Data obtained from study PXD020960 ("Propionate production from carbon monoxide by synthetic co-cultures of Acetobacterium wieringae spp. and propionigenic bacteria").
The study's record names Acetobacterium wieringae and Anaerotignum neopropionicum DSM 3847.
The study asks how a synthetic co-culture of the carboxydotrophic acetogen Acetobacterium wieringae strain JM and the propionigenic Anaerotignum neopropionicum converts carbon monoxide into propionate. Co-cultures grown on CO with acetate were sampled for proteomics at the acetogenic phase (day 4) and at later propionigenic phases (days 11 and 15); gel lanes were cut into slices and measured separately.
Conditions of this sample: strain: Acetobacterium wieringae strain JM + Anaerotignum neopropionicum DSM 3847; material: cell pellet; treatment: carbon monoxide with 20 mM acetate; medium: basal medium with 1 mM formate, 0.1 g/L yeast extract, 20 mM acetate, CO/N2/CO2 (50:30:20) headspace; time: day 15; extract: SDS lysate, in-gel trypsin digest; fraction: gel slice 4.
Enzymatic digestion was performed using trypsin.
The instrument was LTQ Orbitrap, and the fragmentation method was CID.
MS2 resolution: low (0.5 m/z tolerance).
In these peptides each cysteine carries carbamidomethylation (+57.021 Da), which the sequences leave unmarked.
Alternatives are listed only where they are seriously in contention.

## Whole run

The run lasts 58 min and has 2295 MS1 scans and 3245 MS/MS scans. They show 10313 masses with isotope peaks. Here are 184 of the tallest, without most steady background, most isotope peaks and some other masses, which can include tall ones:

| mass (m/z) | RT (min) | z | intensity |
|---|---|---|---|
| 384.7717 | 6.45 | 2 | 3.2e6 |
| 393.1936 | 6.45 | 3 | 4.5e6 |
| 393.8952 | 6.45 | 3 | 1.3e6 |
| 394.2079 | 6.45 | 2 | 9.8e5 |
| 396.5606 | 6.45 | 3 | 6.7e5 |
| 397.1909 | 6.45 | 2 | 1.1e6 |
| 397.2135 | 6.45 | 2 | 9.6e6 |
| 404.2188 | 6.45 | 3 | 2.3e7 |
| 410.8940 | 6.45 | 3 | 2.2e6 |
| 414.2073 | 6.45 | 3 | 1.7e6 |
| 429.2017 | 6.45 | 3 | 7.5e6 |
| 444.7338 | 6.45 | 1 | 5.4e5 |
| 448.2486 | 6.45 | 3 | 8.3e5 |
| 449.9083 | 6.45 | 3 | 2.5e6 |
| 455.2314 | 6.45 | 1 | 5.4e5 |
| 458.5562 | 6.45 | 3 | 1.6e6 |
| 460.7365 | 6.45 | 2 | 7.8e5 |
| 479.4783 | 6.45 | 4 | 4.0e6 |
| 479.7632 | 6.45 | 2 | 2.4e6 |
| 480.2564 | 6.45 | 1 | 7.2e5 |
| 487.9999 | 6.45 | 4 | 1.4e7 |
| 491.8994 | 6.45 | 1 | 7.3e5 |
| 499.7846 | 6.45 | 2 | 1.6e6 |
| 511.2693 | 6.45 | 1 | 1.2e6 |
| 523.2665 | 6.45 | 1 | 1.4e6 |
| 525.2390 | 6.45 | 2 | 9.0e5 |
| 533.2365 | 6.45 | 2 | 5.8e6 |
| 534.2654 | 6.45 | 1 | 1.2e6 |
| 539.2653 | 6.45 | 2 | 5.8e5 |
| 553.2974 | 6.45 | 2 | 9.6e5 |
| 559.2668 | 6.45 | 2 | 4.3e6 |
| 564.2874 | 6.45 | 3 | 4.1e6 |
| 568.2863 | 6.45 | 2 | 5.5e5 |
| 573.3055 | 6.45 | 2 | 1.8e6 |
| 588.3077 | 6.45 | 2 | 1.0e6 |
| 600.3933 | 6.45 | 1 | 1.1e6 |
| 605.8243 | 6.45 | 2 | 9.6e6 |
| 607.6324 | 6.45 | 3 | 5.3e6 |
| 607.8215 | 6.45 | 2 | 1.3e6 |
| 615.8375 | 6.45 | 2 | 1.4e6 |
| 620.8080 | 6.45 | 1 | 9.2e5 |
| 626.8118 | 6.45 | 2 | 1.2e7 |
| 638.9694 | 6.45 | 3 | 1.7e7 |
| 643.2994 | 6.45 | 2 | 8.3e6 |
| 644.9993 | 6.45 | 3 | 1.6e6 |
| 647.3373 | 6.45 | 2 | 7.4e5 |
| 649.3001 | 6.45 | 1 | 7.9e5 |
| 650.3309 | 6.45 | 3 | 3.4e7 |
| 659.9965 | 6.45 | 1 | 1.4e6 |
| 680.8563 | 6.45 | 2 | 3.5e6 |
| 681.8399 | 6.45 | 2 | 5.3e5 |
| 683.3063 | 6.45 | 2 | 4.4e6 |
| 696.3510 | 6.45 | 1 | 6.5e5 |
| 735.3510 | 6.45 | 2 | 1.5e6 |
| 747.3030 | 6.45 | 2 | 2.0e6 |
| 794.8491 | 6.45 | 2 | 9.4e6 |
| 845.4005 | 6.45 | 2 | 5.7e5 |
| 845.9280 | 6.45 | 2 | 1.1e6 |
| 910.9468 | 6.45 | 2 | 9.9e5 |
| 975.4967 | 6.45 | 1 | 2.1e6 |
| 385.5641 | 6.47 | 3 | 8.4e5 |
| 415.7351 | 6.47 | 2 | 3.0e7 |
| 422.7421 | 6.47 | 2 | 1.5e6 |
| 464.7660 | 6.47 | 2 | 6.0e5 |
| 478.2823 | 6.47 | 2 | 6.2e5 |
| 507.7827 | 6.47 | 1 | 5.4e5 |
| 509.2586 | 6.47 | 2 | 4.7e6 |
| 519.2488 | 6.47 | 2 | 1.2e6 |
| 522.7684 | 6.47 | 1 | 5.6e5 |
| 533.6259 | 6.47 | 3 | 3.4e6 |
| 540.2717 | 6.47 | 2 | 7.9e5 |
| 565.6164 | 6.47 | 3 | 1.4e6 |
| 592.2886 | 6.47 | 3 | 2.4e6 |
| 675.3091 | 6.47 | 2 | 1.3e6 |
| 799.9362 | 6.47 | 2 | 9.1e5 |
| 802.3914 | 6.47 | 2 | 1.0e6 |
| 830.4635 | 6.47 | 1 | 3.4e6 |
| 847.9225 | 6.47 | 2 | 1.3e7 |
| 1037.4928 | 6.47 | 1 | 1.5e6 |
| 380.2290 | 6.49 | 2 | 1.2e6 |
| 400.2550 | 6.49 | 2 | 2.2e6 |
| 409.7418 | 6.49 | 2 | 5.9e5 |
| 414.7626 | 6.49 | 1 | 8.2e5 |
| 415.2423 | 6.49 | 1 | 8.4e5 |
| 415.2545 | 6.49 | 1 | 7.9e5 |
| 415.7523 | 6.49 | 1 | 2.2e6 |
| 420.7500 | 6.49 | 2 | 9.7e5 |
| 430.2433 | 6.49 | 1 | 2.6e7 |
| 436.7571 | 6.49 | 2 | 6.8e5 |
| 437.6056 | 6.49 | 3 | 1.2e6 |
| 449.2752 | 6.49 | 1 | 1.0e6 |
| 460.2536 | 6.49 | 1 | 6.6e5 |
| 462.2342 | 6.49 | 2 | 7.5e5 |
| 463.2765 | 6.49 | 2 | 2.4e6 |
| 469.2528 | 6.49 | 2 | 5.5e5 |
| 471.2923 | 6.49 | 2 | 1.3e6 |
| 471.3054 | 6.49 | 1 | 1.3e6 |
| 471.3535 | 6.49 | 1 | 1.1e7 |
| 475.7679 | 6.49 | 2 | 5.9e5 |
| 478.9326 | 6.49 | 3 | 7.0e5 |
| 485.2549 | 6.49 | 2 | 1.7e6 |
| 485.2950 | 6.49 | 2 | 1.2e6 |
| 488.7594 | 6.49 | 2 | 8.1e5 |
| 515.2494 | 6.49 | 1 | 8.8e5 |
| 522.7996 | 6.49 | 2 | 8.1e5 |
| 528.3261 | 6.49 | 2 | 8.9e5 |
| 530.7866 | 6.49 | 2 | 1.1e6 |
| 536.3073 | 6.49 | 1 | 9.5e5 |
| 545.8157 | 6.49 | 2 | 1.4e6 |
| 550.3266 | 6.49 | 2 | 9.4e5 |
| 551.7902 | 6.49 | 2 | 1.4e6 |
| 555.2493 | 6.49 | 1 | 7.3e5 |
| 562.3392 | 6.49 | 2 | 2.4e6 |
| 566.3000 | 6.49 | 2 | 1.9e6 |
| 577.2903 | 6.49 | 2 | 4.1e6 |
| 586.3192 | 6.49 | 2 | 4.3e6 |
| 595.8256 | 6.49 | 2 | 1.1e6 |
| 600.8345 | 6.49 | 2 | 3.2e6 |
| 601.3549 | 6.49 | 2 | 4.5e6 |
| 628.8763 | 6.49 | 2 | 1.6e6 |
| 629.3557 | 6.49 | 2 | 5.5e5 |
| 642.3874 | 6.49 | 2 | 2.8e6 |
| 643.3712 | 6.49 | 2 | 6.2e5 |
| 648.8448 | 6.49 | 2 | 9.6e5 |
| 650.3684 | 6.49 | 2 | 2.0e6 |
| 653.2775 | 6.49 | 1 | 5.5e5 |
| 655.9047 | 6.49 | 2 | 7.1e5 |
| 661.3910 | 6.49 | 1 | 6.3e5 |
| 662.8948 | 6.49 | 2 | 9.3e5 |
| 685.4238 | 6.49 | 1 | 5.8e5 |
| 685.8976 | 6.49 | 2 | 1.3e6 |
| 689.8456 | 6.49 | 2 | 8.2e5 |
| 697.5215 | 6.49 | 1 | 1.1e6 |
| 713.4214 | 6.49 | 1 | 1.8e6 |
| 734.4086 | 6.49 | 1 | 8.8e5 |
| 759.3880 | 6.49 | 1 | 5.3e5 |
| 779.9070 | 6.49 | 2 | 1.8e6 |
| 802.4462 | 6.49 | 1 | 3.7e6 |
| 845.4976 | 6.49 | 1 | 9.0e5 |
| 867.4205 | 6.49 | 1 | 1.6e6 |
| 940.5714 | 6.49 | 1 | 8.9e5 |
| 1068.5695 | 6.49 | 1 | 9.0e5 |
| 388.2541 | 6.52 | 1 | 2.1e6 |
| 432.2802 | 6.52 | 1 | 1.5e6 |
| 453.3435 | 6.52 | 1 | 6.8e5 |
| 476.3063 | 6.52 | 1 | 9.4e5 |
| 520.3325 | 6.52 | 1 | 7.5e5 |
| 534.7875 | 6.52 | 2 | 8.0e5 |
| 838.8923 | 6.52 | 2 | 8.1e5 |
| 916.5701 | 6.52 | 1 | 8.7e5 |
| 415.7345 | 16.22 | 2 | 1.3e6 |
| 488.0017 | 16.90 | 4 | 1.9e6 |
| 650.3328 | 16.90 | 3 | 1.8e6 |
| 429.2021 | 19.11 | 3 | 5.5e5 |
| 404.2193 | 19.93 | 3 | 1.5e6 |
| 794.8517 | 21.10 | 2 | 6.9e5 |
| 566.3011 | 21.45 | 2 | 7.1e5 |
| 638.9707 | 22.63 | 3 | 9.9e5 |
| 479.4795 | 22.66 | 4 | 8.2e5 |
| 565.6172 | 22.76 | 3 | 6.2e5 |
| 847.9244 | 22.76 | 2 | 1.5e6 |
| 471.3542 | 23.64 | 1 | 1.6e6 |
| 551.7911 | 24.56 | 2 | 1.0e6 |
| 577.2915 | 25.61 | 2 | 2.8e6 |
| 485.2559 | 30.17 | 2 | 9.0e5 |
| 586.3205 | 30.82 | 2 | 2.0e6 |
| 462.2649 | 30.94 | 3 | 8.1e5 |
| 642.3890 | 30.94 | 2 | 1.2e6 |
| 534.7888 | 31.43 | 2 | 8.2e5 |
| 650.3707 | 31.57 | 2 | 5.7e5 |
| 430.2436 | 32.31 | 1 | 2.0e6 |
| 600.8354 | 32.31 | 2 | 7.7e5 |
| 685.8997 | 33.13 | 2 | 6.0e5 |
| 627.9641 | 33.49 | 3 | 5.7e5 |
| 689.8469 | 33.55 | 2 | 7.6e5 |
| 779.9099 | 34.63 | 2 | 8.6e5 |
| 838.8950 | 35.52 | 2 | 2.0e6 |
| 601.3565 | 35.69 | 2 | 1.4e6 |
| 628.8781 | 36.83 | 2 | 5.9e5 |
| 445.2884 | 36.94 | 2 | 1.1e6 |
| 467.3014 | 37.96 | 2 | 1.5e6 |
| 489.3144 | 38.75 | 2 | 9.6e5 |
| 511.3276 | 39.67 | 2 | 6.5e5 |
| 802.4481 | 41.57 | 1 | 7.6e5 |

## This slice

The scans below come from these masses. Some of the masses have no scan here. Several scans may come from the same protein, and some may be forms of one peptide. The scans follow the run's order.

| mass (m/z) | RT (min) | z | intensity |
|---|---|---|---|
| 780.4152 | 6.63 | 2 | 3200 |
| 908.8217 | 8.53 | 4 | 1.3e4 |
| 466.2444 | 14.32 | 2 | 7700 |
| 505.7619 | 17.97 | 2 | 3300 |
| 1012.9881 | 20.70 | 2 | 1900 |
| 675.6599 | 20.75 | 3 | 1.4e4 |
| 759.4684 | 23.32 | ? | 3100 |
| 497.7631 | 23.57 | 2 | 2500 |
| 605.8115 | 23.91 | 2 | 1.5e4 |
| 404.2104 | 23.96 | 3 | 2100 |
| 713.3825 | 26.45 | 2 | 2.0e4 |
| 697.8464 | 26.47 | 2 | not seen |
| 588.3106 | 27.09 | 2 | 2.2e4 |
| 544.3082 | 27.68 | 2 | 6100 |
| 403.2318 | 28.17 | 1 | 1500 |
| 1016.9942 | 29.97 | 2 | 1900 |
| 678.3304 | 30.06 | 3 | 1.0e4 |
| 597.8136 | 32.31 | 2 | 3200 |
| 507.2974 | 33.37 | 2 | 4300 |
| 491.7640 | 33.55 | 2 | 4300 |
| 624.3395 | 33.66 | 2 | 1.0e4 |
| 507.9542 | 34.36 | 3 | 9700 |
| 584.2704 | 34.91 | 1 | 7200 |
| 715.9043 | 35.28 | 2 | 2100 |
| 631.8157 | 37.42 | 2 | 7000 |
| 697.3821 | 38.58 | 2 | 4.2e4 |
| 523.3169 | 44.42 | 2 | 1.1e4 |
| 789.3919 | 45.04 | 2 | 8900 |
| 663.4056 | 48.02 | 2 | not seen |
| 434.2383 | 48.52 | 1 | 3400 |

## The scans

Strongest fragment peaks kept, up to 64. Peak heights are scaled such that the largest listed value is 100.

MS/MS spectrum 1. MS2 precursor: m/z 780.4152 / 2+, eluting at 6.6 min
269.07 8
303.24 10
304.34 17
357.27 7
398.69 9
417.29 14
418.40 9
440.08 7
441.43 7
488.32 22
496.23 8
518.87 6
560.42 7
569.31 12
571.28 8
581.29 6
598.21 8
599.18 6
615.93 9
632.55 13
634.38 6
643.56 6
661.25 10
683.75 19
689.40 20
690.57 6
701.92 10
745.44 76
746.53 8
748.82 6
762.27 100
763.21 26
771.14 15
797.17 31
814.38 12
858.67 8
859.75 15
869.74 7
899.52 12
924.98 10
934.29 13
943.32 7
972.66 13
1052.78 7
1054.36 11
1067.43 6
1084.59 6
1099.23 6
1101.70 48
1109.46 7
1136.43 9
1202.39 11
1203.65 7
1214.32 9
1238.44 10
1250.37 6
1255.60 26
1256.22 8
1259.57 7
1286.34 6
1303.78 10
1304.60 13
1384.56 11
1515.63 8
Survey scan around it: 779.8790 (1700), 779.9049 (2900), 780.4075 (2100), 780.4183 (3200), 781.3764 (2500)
Fragment matches: 632.55 = y6 | 745.44 = y7 +I | 858.67 = y8 +I | 1052.78 = y10-NH3 | 797.17 = b7-H2O | 746.53 = y7 isotope
Best candidate: MMLDNPIIITSGVR, probability 50%
Source protein: D-Ala-D-Ala carboxypeptidase family metallohydrolase (LNN31_04110, A0ABY6HGF5, Acetobacterium wieringae), if the peptide is right

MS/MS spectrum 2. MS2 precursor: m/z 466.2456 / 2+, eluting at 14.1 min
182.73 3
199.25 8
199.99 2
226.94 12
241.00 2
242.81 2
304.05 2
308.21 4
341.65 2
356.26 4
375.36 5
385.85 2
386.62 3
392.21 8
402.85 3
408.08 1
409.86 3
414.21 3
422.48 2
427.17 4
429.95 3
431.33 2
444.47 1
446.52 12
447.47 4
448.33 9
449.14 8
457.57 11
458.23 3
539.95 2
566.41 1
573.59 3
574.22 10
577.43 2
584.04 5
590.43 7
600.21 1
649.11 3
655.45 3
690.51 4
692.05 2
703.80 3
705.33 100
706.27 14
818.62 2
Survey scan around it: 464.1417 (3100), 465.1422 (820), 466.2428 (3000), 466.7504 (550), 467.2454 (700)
Fragment matches: 375.36 = y3 +AER | 590.43 = y5 +QS | 705.33 = y6 +D | 818.62 = y7 +L | 409.86 = y7++ | 199.25 = a2 | 457.57 = prec-H2O++ | 706.27 = y6 isotope
Best candidate: LLDQSAER, probability 65%
Source protein: Small ribosomal subunit protein uS10 (rpsJ, A0A1F2PM94, Acetobacterium wieringae), if the peptide is right

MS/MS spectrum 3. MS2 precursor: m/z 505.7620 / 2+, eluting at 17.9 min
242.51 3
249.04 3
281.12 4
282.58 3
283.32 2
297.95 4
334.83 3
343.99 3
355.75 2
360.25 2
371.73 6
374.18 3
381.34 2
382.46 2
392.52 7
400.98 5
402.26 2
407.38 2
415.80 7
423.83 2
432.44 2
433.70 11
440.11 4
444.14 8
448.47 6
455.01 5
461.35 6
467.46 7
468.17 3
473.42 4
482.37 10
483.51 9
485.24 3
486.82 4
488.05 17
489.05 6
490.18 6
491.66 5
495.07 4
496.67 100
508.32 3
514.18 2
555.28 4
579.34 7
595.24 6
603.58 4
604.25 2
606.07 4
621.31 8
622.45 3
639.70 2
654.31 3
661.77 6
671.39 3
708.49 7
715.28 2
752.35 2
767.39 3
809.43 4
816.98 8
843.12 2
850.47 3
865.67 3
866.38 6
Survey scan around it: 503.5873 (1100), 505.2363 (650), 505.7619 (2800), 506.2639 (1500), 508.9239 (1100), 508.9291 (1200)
Fragment matches: 508.32 = y4 | 621.31 = y5 +I | 708.49 = y6 +S | 809.43 = y7 +T | 866.38 = y8 +G | 433.70 = y8++ | 485.24 = b6-H2O | 496.67 = prec-H2O++ | 622.45 = y5 isotope
Best candidate: GSGTSITM[+15.9949]IK, probability 80%
Source protein: ATP-binding protein (rsbW, A0A1F2PEY8, Acetobacterium wieringae), if the peptide is right

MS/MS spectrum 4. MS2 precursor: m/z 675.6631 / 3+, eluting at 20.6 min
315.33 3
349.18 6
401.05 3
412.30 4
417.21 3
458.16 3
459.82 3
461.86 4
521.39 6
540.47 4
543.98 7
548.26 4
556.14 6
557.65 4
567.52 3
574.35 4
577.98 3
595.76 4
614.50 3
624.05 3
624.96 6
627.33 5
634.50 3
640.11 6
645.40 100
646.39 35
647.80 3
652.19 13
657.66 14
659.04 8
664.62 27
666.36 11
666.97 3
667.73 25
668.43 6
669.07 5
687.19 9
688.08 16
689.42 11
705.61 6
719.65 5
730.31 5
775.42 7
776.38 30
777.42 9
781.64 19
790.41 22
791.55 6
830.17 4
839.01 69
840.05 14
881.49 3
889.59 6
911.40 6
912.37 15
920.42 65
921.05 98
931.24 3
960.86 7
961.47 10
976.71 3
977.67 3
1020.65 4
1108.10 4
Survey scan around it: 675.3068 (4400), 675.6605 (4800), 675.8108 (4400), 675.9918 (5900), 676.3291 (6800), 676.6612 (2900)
Fragment matches: 315.33 = y3 +PAK | 790.41 = y7 | 567.52 = y10++ +NTK | 667.73 = y12++ +SN | 781.64 = y14++ +NL | 839.01 = y15++ +D | 920.42 = y16++ +Y | 349.18 = b3 +NAY | 666.97 = b12++ | 659.04 = y12-H2O++ | 791.55 = y7 isotope
Best candidate: NAYDNLSNNTKPTYNPAK, probability 99%
Source protein: Clostridial hydrophobic W (FXB42_00070, A0A5D0WVC5, Acetobacterium wieringae)

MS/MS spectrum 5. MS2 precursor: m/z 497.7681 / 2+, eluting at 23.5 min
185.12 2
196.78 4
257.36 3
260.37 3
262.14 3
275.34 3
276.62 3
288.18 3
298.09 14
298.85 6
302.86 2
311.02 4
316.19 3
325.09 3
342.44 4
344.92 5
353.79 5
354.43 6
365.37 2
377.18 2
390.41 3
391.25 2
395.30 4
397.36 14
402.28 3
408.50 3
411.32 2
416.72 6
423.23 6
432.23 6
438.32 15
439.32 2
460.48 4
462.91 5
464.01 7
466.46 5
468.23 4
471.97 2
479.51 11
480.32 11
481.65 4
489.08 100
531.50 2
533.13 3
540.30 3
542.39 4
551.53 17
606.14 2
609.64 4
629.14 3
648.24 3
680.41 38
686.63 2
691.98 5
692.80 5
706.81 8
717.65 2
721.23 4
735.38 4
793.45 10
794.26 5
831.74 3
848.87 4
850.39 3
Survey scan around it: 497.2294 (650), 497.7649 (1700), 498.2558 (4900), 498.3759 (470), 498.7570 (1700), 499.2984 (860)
Fragment matches: 260.37 = y2 +IK | 793.45 = y7 | 397.36 = y7++ | 390.41 = b5 | 735.38 = b8 +ITM | 275.34 = a4 | 489.08 = prec-H2O++ | 794.26 = y7 isotope
Best candidate: GSGTSITMIK, probability 65%
Source protein: ATP-binding protein (rsbW, A0A1F2PEY8, Acetobacterium wieringae), if the peptide is right

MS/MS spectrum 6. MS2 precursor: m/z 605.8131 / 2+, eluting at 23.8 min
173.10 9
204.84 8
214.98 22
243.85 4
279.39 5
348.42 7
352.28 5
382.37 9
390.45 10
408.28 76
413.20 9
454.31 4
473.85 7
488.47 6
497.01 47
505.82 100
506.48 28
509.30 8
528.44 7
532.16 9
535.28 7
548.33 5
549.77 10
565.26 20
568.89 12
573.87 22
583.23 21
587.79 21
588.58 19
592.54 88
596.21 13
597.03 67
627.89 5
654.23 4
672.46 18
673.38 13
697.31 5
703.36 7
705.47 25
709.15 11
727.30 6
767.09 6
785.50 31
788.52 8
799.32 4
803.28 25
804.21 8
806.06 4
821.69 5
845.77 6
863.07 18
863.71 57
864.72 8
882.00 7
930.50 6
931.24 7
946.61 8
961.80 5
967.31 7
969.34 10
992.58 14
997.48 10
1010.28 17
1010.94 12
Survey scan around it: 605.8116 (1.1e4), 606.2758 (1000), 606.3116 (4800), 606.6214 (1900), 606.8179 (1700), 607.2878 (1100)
Fragment matches: 408.28 = y3 +NM[+15.9949]K | 592.54 = y5 +AL | 705.47 = y6 +I | 863.71 = y8 +GT | 505.82 = y9++ +M[+15.9949] | 348.42 = b3 +SIM[+15.9949] | 803.28 = b8 | 788.52 = y7-H2O | 992.58 = y9-H2O | 497.01 = y9-H2O++ | 488.47 = b5-H2O | 672.46 = b7-H2O | 785.50 = b8-H2O | 173.10 = a2 | 597.03 = prec-H2O++ | 804.21 = b8 isotope | 864.72 = y8 isotope
Best candidate: SIM[+15.9949]GTIALNM[+15.9949]K, probability 90%
Source protein: Phosphocarrier protein HPr (ptsH, A0A136WFL5, Anaerotignum neopropionicum)

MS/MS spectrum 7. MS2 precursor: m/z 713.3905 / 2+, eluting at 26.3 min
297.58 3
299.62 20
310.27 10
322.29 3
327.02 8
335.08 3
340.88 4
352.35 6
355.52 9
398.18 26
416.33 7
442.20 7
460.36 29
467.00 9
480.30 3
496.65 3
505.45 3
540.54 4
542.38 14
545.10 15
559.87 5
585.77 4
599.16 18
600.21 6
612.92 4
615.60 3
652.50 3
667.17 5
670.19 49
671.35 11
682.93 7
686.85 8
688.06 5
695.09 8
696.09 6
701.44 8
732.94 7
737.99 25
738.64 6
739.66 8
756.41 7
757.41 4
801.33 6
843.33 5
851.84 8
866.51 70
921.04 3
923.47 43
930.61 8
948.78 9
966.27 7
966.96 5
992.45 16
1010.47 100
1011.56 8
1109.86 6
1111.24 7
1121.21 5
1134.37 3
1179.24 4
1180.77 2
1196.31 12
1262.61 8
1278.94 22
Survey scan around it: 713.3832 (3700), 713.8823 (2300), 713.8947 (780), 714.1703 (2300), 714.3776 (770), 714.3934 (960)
Fragment matches: 460.36 = y4 | 670.19 = y6 +PL | 866.51 = y8 +PV | 923.47 = y9 +G | 1010.47 = y10 +S | 1196.31 = y12 +SV | 599.16 = y12++ | 416.33 = b5 | 756.41 = b9 | 966.27 = b11 +PL | 442.20 = y4-H2O | 992.45 = y10-H2O | 398.18 = b5-H2O | 542.38 = b7-H2O | 671.35 = y6 isotope | 757.41 = b9 isotope | 1011.56 = y10 isotope
Best candidate: TGASVSGPVPLPTDK, probability 90%
Source protein: Small ribosomal subunit protein uS10 (rpsJ, A0A1F2PM94, Acetobacterium wieringae)

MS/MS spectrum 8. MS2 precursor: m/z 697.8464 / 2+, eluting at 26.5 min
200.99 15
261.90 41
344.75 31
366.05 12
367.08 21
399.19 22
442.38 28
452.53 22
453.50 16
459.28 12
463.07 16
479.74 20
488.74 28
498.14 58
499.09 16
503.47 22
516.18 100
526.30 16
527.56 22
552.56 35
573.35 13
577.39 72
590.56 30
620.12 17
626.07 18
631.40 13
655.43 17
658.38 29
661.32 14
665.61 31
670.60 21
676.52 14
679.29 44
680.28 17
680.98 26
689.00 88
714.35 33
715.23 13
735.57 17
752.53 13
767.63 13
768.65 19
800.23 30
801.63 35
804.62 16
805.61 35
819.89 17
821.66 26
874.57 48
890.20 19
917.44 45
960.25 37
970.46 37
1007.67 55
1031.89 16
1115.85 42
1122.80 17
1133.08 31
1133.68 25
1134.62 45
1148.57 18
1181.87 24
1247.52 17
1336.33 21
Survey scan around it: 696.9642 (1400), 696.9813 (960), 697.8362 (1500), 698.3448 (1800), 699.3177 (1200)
Fragment matches: 917.44 = y8 | 459.28 = y8++ | 1247.52 = y11 +NSE | 800.23 = b7-H2O | 261.90 = y2 or b2 | 1133.08 = y10 or b10 | 689.00 = prec-H2O++
Best candidate: FNSEIQVSVEDK, probability 80%
Source protein: Phosphocarrier protein HPr (ptsH, A0A136WFL5, Anaerotignum neopropionicum), if the peptide is right

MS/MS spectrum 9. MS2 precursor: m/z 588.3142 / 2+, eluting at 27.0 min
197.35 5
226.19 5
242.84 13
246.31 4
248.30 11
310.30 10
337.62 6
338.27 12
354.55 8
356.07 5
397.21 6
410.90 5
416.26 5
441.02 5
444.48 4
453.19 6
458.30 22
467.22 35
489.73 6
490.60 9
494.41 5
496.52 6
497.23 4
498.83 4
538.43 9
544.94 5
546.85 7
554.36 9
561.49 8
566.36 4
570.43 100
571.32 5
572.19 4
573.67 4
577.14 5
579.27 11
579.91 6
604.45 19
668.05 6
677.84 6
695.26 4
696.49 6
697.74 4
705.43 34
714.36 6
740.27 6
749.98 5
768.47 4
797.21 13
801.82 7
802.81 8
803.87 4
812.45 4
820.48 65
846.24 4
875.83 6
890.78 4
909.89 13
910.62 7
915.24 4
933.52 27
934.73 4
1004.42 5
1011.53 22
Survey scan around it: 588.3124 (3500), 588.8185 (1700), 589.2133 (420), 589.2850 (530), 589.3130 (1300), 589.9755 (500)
Fragment matches: 248.30 = y2 +TK | 490.60 = y4 +EI | 604.45 = y5 +N | 705.43 = y6 +T | 820.48 = y7 +D | 933.52 = y8 +I | 467.22 = y8++ | 458.30 = y8-H2O++ | 338.27 = b3-H2O | 453.19 = b4-H2O | 554.36 = b5-H2O | 910.62 = b8-H2O | 1011.53 = b9-H2O | 579.27 = prec-H2O++
Best candidate: ELIDTNEITK, probability 95%
Source protein: ATPase (ACWI_19250, A0A1F2PIL4, Acetobacterium wieringae)

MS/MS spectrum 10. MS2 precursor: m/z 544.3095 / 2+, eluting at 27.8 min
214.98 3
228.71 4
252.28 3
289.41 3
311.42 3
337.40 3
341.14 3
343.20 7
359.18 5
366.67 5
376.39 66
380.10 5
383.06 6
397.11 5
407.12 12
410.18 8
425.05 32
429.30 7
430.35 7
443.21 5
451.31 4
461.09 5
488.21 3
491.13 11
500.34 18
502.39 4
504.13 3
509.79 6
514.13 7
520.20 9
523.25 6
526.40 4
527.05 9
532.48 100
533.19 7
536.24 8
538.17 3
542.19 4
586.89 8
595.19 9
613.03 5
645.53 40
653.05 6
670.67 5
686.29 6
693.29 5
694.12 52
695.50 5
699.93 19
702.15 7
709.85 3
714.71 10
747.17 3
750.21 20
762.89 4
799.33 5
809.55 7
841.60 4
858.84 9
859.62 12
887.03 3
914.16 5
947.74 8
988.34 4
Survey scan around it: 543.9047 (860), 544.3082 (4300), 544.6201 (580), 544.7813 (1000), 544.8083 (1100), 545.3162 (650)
Fragment matches: 289.41 = y2 +NR | 376.39 = y3 +S | 532.48 = y5 +GV | 645.53 = y6 +I | 859.62 = y8 +TI | 841.60 = y8-H2O
Best candidate: EVTIIGVSNR, probability 99%
Source protein: Transcriptional regulator MraZ (mraZ, A0A1F2PHH4, Acetobacterium wieringae)

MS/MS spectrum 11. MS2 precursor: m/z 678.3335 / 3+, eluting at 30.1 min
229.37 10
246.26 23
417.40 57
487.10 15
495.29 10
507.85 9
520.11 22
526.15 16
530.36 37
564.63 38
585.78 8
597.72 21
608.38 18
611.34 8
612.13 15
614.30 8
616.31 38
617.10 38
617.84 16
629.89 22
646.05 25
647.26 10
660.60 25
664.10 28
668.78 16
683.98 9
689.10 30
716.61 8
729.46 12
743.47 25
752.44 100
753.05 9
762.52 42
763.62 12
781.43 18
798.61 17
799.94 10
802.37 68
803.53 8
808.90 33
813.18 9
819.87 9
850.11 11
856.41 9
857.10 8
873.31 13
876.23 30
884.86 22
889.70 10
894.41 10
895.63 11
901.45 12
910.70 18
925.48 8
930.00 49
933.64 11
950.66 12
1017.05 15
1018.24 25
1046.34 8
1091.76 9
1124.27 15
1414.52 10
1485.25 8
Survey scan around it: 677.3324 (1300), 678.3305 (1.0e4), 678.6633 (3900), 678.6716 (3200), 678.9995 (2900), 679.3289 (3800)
Fragment matches: 246.26 = y2 +AR | 417.40 = y4 +GN | 530.36 = y5 +I | 901.45 = y9 | 616.31 = y12++ +SQD | 729.46 = y14++ +IL | 802.37 = b7 | 889.70 = b8 +S | 752.44 = b14++ | 808.90 = b15++ +I | 894.41 = b17++ +GN | 930.00 = b18++ +A | 664.10 = y13-H2O++ | 743.47 = b14-H2O++ | 799.94 = b15-H2O++ | 803.53 = b7 isotope
Best candidate: AM[+15.9949]M[+15.9949]PIILSQDGENAIGNAR, probability 99%
Source protein: nucleoside-diphosphate kinase (ndkA, A0A1F2PI19, Acetobacterium wieringae)

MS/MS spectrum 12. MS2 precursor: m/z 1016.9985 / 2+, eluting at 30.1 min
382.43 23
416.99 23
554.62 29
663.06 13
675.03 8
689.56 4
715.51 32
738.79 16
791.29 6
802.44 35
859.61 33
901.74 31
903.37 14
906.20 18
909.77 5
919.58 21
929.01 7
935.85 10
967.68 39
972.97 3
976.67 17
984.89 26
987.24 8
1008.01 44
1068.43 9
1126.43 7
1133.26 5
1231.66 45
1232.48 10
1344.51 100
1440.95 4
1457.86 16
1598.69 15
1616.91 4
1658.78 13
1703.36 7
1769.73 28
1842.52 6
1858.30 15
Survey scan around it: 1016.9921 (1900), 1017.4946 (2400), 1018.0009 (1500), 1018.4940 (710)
Fragment matches: 715.51 = y7 | 901.74 = y9 +GE | 1231.66 = y12 +SQD | 1344.51 = y13 +L | 1457.86 = y14 +I | 689.56 = b6 | 802.44 = b7 +L | 1616.91 = b15 | 1126.43 = y11-H2O | 1440.95 = y14-NH3 | 1598.69 = b15-H2O | 1769.73 = b17-H2O | 1008.01 = prec-H2O++ | 1232.48 = y12 isotope
Best candidate: AM[+15.9949]M[+15.9949]PIILSQDGENAIGNAR, probability 90%
Source protein: nucleoside-diphosphate kinase (ndkA, A0A1F2PI19, Acetobacterium wieringae)

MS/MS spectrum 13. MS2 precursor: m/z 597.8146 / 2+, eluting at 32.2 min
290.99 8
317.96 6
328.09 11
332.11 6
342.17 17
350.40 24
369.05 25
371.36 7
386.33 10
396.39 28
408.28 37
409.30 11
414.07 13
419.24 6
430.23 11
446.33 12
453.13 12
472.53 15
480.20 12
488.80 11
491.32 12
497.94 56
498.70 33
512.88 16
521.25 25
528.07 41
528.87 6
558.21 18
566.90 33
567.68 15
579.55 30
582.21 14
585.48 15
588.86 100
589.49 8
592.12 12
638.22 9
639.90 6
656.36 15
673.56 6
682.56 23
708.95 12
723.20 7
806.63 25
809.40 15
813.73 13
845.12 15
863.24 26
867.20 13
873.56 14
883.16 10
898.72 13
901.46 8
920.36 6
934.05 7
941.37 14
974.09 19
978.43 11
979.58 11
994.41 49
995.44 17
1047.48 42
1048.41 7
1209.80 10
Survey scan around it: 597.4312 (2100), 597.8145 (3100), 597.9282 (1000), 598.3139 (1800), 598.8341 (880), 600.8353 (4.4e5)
Compared with scan 6, this peptide measures about 16.00 Da lighter. Recurring here: that scan's y3, y5 and y8. Shifted by that mass, divided by the ion's charge: that scan's b3 to 332.11, y9++ to 497.94.
Fragment matches: 408.28 = y3 +NM[+15.9949]K | 521.25 = y4 +L | 592.12 = y5 +A | 806.63 = y7 +TI | 863.24 = y8 +G | 994.41 = y9 +M | 497.94 = y9++ | 332.11 = b3 +SIM | 901.46 = b9 | 371.36 = b4-H2O | 656.36 = b7-H2O | 588.86 = prec-H2O++ | 409.30 = y3 isotope | 995.44 = y9 isotope
Best candidate: SIMGTIALNM[+15.9949]K, probability 95%
Source protein: Phosphocarrier protein HPr (ptsH, A0A136WFL5, Anaerotignum neopropionicum)

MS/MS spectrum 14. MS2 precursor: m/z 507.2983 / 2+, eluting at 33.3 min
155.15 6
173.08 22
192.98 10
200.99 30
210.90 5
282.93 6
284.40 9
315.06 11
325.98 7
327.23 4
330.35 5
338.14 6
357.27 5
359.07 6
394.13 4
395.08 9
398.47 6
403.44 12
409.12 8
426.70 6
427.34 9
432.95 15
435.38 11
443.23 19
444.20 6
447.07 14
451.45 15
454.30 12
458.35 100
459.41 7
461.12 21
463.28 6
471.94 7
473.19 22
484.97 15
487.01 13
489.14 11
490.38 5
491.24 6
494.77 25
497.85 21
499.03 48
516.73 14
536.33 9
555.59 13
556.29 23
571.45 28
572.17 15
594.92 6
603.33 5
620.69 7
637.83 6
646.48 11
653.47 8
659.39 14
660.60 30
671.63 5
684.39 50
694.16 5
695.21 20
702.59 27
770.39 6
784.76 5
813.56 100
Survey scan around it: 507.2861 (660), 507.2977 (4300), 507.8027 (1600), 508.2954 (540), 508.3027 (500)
Fragment matches: 458.35 = y4 | 571.45 = y5 +L | 684.39 = y6 +L | 813.56 = y7 +E | 471.94 = y8++ +E | 200.99 = b2 +AE | 443.23 = b4 +EL | 556.29 = b5 +L | 653.47 = b6 +P | 173.08 = a2 | 444.20 = b4 isotope | 459.41 = y4 isotope
Best candidate: AEELLPTLK, probability 99%
Source protein: Uncharacterized protein (ACWI_00720, A0A1F2PM19, Acetobacterium wieringae)

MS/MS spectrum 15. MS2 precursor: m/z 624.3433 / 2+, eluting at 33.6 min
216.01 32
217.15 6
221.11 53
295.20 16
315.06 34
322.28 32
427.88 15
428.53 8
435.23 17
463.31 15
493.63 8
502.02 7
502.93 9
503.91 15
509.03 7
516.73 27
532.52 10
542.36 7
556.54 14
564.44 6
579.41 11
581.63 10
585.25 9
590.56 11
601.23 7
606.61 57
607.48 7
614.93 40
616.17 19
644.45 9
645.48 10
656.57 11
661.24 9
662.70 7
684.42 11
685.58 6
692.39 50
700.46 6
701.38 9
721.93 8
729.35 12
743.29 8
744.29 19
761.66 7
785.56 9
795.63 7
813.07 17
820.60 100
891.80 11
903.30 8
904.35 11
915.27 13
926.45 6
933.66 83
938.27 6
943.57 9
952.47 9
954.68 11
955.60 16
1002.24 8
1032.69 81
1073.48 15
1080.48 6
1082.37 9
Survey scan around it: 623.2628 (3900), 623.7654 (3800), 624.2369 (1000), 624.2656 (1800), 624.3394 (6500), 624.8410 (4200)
Fragment matches: 322.28 = y2 +FR | 435.23 = y3 +L | 564.44 = y4 +E | 692.39 = y5 +Q | 820.60 = y6 +Q | 933.66 = y7 +L | 1032.69 = y8 +V | 516.73 = y8++ | 216.01 = b2 +SQ | 315.06 = b3 +V | 684.42 = b6 +LQQ | 926.45 = b8 +EL | 1073.48 = b9 +F | 614.93 = prec-H2O++ | 685.58 = b6 isotope
Best candidate: SQVLQQELFR, probability 99%
Source protein: Acyl-CoA dehydrogenase (acdA_1, A0A136WBL6, Anaerotignum neopropionicum)

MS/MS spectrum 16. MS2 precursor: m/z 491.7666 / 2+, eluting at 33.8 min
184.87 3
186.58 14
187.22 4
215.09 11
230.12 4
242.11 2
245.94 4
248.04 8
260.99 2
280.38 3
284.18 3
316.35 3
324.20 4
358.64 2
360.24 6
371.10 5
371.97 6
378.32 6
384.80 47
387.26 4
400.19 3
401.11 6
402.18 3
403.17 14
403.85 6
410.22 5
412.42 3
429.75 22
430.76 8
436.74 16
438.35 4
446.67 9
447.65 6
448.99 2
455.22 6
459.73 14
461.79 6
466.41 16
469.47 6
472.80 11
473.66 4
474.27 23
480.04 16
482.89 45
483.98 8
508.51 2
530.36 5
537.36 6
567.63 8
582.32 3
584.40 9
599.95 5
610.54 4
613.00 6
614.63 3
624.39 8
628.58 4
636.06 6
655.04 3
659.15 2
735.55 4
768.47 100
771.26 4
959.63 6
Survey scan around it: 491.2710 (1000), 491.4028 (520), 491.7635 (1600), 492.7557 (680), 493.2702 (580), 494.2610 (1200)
Fragment matches: none
Best candidate: unassigned

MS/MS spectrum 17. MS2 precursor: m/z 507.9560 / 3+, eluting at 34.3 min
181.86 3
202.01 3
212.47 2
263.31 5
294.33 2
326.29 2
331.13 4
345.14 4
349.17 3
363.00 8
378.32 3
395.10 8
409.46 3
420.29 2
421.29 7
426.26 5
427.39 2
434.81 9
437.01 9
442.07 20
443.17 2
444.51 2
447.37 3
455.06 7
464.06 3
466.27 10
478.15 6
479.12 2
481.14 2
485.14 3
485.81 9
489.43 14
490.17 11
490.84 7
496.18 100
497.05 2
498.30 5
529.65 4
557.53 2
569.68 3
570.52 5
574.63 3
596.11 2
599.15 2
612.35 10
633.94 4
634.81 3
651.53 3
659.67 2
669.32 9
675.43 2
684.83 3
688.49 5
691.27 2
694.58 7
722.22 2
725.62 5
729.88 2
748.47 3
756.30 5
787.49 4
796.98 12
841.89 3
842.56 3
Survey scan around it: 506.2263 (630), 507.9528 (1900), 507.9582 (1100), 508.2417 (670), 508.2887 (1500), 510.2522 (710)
Fragment matches: 466.27 = y4 | 612.35 = b6
Best candidate: KAIADILTTEGYVK, probability 55%
Source protein: Small ribosomal subunit protein uS8 (rpsH, A0A136WCW3, Anaerotignum neopropionicum), if the peptide is right

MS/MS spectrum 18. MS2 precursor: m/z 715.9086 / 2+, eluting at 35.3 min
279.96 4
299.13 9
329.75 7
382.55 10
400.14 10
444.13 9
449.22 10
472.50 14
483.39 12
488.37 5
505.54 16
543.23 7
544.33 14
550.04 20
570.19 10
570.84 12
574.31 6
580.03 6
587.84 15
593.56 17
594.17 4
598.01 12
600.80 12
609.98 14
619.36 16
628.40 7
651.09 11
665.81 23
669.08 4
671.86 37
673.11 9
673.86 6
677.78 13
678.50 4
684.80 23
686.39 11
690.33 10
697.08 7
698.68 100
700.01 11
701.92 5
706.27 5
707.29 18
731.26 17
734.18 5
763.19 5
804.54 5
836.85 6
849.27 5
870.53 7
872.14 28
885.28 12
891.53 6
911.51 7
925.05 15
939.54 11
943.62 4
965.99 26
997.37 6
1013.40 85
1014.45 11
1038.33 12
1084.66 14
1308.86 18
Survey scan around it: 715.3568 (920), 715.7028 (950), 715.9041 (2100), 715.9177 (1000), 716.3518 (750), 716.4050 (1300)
Fragment matches: 731.26 = y6 | 943.62 = y8 +VI | 472.50 = y8++ | 488.37 = b5 | 911.51 = b9 | 678.50 = y12-H2O++
Best candidate: GIFVAVINPLEMK, probability 25%
Source protein: Transposase (ACWI_13590, A0A1F2PKC7, Acetobacterium wieringae), if the peptide is right

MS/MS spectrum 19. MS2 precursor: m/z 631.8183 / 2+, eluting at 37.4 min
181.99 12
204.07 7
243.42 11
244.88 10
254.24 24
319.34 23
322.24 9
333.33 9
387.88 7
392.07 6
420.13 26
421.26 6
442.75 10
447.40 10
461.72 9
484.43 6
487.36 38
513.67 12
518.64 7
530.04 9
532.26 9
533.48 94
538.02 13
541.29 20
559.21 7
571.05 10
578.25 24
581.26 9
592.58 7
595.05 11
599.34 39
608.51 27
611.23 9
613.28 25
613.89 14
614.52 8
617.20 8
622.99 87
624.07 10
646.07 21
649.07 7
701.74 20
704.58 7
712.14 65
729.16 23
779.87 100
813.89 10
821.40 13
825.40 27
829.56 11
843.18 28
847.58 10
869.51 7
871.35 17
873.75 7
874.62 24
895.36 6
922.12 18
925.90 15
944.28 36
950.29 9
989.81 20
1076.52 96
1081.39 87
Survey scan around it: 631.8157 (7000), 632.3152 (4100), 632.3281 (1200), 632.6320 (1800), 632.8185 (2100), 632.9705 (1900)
Fragment matches: 181.99 = y1 +Y | 319.34 = y2 +H | 420.13 = y3 +T | 533.48 = y4 +L | 874.62 = y7 +DLI | 1076.52 = y9 +SD | 617.20 = b6 | 944.28 = b9 +ILT | 1081.39 = b10 +H | 599.34 = b6-H2O | 825.40 = b8-H2O | 622.99 = prec-H2O++ | 421.26 = y3 isotope
Best candidate: SVSDDLILTHY, probability 99%
Source protein: nucleoside-diphosphate kinase (ndkA, A0A1F2PI19, Acetobacterium wieringae)

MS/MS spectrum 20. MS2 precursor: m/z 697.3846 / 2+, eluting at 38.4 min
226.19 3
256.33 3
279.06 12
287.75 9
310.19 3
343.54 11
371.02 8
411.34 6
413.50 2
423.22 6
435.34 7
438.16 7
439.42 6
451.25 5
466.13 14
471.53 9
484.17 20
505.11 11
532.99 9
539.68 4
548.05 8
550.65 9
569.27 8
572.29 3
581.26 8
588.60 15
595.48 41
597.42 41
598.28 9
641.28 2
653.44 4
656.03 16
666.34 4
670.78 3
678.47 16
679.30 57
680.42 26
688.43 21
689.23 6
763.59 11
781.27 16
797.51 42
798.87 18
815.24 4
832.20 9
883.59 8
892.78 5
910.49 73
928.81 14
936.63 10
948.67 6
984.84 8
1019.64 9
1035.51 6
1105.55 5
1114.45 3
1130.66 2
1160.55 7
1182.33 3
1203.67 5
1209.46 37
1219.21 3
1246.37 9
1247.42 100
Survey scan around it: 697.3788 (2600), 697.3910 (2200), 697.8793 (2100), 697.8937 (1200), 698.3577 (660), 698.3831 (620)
Fragment matches: 595.48 = y5 | 797.51 = y7 +TT | 910.49 = y8 +L | 1209.46 = y11 +ADI | 256.33 = b3 +AIA | 371.02 = b4 +D | 484.17 = b5 +I | 597.42 = b6 +L | 1247.42 = b12 | 678.47 = y6-H2O | 679.30 = y6-NH3 | 1130.66 = b11-H2O | 569.27 = a6 | 466.13 = y4 or b5-H2O | 688.43 = prec-H2O++ | 598.28 = b6 isotope
Best candidate: AIADILTTEGYVK, probability 95%
Source protein: Small ribosomal subunit protein uS8 (rpsH, A0A136WCW3, Anaerotignum neopropionicum)

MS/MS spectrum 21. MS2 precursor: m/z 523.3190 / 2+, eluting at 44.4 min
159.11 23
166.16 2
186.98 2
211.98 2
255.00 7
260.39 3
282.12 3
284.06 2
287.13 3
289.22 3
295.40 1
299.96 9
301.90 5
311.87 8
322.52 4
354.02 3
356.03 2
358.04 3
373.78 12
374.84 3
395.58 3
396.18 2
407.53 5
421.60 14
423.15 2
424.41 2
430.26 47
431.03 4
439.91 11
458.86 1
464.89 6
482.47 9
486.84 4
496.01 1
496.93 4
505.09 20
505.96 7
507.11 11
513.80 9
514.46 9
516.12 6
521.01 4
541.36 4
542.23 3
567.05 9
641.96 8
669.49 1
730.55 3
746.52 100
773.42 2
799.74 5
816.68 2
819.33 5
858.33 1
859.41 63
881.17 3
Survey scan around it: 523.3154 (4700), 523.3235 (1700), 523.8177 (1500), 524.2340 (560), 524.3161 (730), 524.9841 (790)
Fragment matches: 746.52 = y6 | 373.78 = y6++ | 859.41 = y7 +L | 430.26 = y7++ | 186.98 = b2 +SV | 299.96 = b3 +L | 282.12 = b3-H2O | 159.11 = a2 | 514.46 = prec-H2O++
Best candidate: SVLPEIFLK, probability 25%
Source protein: UPF0735 ACT domain-containing protein CLNEO_26290 (CLNEO_26290, A0A136WBS4, Anaerotignum neopropionicum), if the peptide is right

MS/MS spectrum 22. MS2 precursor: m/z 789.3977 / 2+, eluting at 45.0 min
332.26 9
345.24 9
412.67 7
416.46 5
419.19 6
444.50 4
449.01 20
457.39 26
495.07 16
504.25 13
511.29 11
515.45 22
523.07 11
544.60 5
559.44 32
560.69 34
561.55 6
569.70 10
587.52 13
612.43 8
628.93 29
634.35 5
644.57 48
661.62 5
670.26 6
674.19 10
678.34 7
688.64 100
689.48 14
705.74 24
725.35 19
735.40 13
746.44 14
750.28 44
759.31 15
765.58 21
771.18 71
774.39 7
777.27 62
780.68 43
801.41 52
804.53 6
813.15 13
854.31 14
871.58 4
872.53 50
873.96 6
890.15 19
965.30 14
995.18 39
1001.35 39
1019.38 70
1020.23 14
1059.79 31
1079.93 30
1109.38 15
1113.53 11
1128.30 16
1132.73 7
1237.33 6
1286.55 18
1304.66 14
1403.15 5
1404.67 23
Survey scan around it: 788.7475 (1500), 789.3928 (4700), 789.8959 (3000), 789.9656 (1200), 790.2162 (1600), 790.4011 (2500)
Fragment matches: 444.50 = y4 | 801.41 = y7 +LED | 872.53 = y8 +A | 1132.73 = y10 +LF | 345.24 = b4 | 777.27 = b8 | 890.15 = b9 +L | 1304.66 = b13 | 670.26 = y6-H2O | 759.31 = b8-H2O | 1001.35 = b10-H2O | 1286.55 = b13-H2O | 678.34 = a7 | 559.44 = y5 or b6 | 1019.38 = y9 or b10 | 780.68 = prec-H2O++
Best candidate: GGDDTLFALEDGIVR, probability 99%
Source protein: Large ribosomal subunit protein bL27 (rpmA, A0A1F2PI18, Acetobacterium wieringae)

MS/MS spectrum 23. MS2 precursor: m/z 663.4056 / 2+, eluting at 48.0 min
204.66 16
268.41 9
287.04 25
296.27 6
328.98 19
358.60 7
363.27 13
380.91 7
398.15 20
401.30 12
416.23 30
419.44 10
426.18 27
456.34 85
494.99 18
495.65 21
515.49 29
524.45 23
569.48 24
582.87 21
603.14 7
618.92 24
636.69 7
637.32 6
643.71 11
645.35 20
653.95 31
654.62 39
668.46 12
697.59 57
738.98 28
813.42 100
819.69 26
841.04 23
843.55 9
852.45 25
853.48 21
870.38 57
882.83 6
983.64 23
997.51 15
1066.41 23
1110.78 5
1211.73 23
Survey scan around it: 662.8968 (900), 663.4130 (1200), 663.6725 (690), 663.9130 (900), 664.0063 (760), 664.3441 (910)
Fragment matches: 456.34 = y4 | 569.48 = y5 +I | 997.51 = y9 | 1110.78 = y10 +L | 1211.73 = y11 +T | 328.98 = b3 +NTL | 870.38 = b8 | 1066.41 = b10 +PV | 426.18 = b4-H2O | 852.45 = b8-H2O | 416.23 = a4 | 654.62 = prec-H2O++
Best candidate: NTLDLSIIPVLK, probability 99%
Source protein: Phospho-2-dehydro-3-deoxyheptonate aldolase (aroF, A0A136WFW4, Anaerotignum neopropionicum)

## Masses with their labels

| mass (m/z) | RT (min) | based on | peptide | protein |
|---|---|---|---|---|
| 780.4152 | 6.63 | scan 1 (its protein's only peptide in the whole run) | MMLDNPIIITSGVR (uncertain) | D-Ala-D-Ala carboxypeptidase family metallohydrolase (A0ABY6HGF5), if the peptide is right (rests on one peptide) |
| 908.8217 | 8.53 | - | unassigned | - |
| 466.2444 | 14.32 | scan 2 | LLDQSAER (uncertain) | rpsJ, if the peptide is right |
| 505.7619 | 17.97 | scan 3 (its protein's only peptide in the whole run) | GSGTSITM[+15.9949]IK (uncertain) | rsbW, if the peptide is right (rests on one peptide) |
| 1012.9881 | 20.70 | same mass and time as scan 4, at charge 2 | NAYDNLSNNTKPTYNPAK | Clostridial hydrophobic W (A0A5D0WVC5) |
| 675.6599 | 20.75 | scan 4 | NAYDNLSNNTKPTYNPAK | Clostridial hydrophobic W (A0A5D0WVC5) |
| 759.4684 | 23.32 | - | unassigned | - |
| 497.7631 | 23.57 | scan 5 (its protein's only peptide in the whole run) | GSGTSITMIK (uncertain) | rsbW, if the peptide is right (rests on one peptide) |
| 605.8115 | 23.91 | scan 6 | SIM[+15.9949]GTIALNM[+15.9949]K | ptsH |
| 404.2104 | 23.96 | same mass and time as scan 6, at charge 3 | SIM[+15.9949]GTIALNM[+15.9949]K | ptsH |
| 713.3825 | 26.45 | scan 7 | TGASVSGPVPLPTDK | rpsJ |
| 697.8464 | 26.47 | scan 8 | FNSEIQVSVEDK (uncertain) | ptsH, if the peptide is right |
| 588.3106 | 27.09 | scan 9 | ELIDTNEITK | ATPase (A0A1F2PIL4) |
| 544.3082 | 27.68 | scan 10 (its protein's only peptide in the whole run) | EVTIIGVSNR | mraZ (rests on one peptide) |
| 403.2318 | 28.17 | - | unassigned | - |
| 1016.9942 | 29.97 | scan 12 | AM[+15.9949]M[+15.9949]PIILSQDGENAIGNAR | ndkA |
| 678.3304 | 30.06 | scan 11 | AM[+15.9949]M[+15.9949]PIILSQDGENAIGNAR | ndkA |
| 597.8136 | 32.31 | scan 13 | SIMGTIALNM[+15.9949]K | ptsH |
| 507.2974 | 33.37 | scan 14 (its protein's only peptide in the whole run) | AEELLPTLK | Uncharacterized protein (A0A1F2PM19) (rests on one peptide) |
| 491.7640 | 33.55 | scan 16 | unassigned | - |
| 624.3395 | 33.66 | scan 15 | SQVLQQELFR | Acyl-CoA dehydrogenase (A0A136WBL6) |
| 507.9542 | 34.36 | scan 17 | KAIADILTTEGYVK (uncertain) | rpsH, if the peptide is right |
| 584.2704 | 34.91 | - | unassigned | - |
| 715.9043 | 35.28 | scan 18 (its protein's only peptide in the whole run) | GIFVAVINPLEMK (only a guess) | Transposase (A0A1F2PKC7), if the peptide is right (rests on one peptide) |
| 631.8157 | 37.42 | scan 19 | SVSDDLILTHY | ndkA |
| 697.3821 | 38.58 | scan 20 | AIADILTTEGYVK | rpsH |
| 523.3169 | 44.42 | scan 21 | SVLPEIFLK (only a guess) | UPF0735 ACT domain-containing protein CLNEO_26290 (A0A136WBS4), if the peptide is right |
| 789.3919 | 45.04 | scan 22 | GGDDTLFALEDGIVR | rpmA |
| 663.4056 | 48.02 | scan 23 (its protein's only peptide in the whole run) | NTLDLSIIPVLK | aroF (rests on one peptide) |
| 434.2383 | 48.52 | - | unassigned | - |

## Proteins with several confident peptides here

- Scans 11, 12 and 19: 2 peptides of nucleoside-diphosphate kinase (ndkA, A0A1F2PI19, Acetobacterium wieringae). These scans cover residues 40-50 and 73-91 of its 163 residues.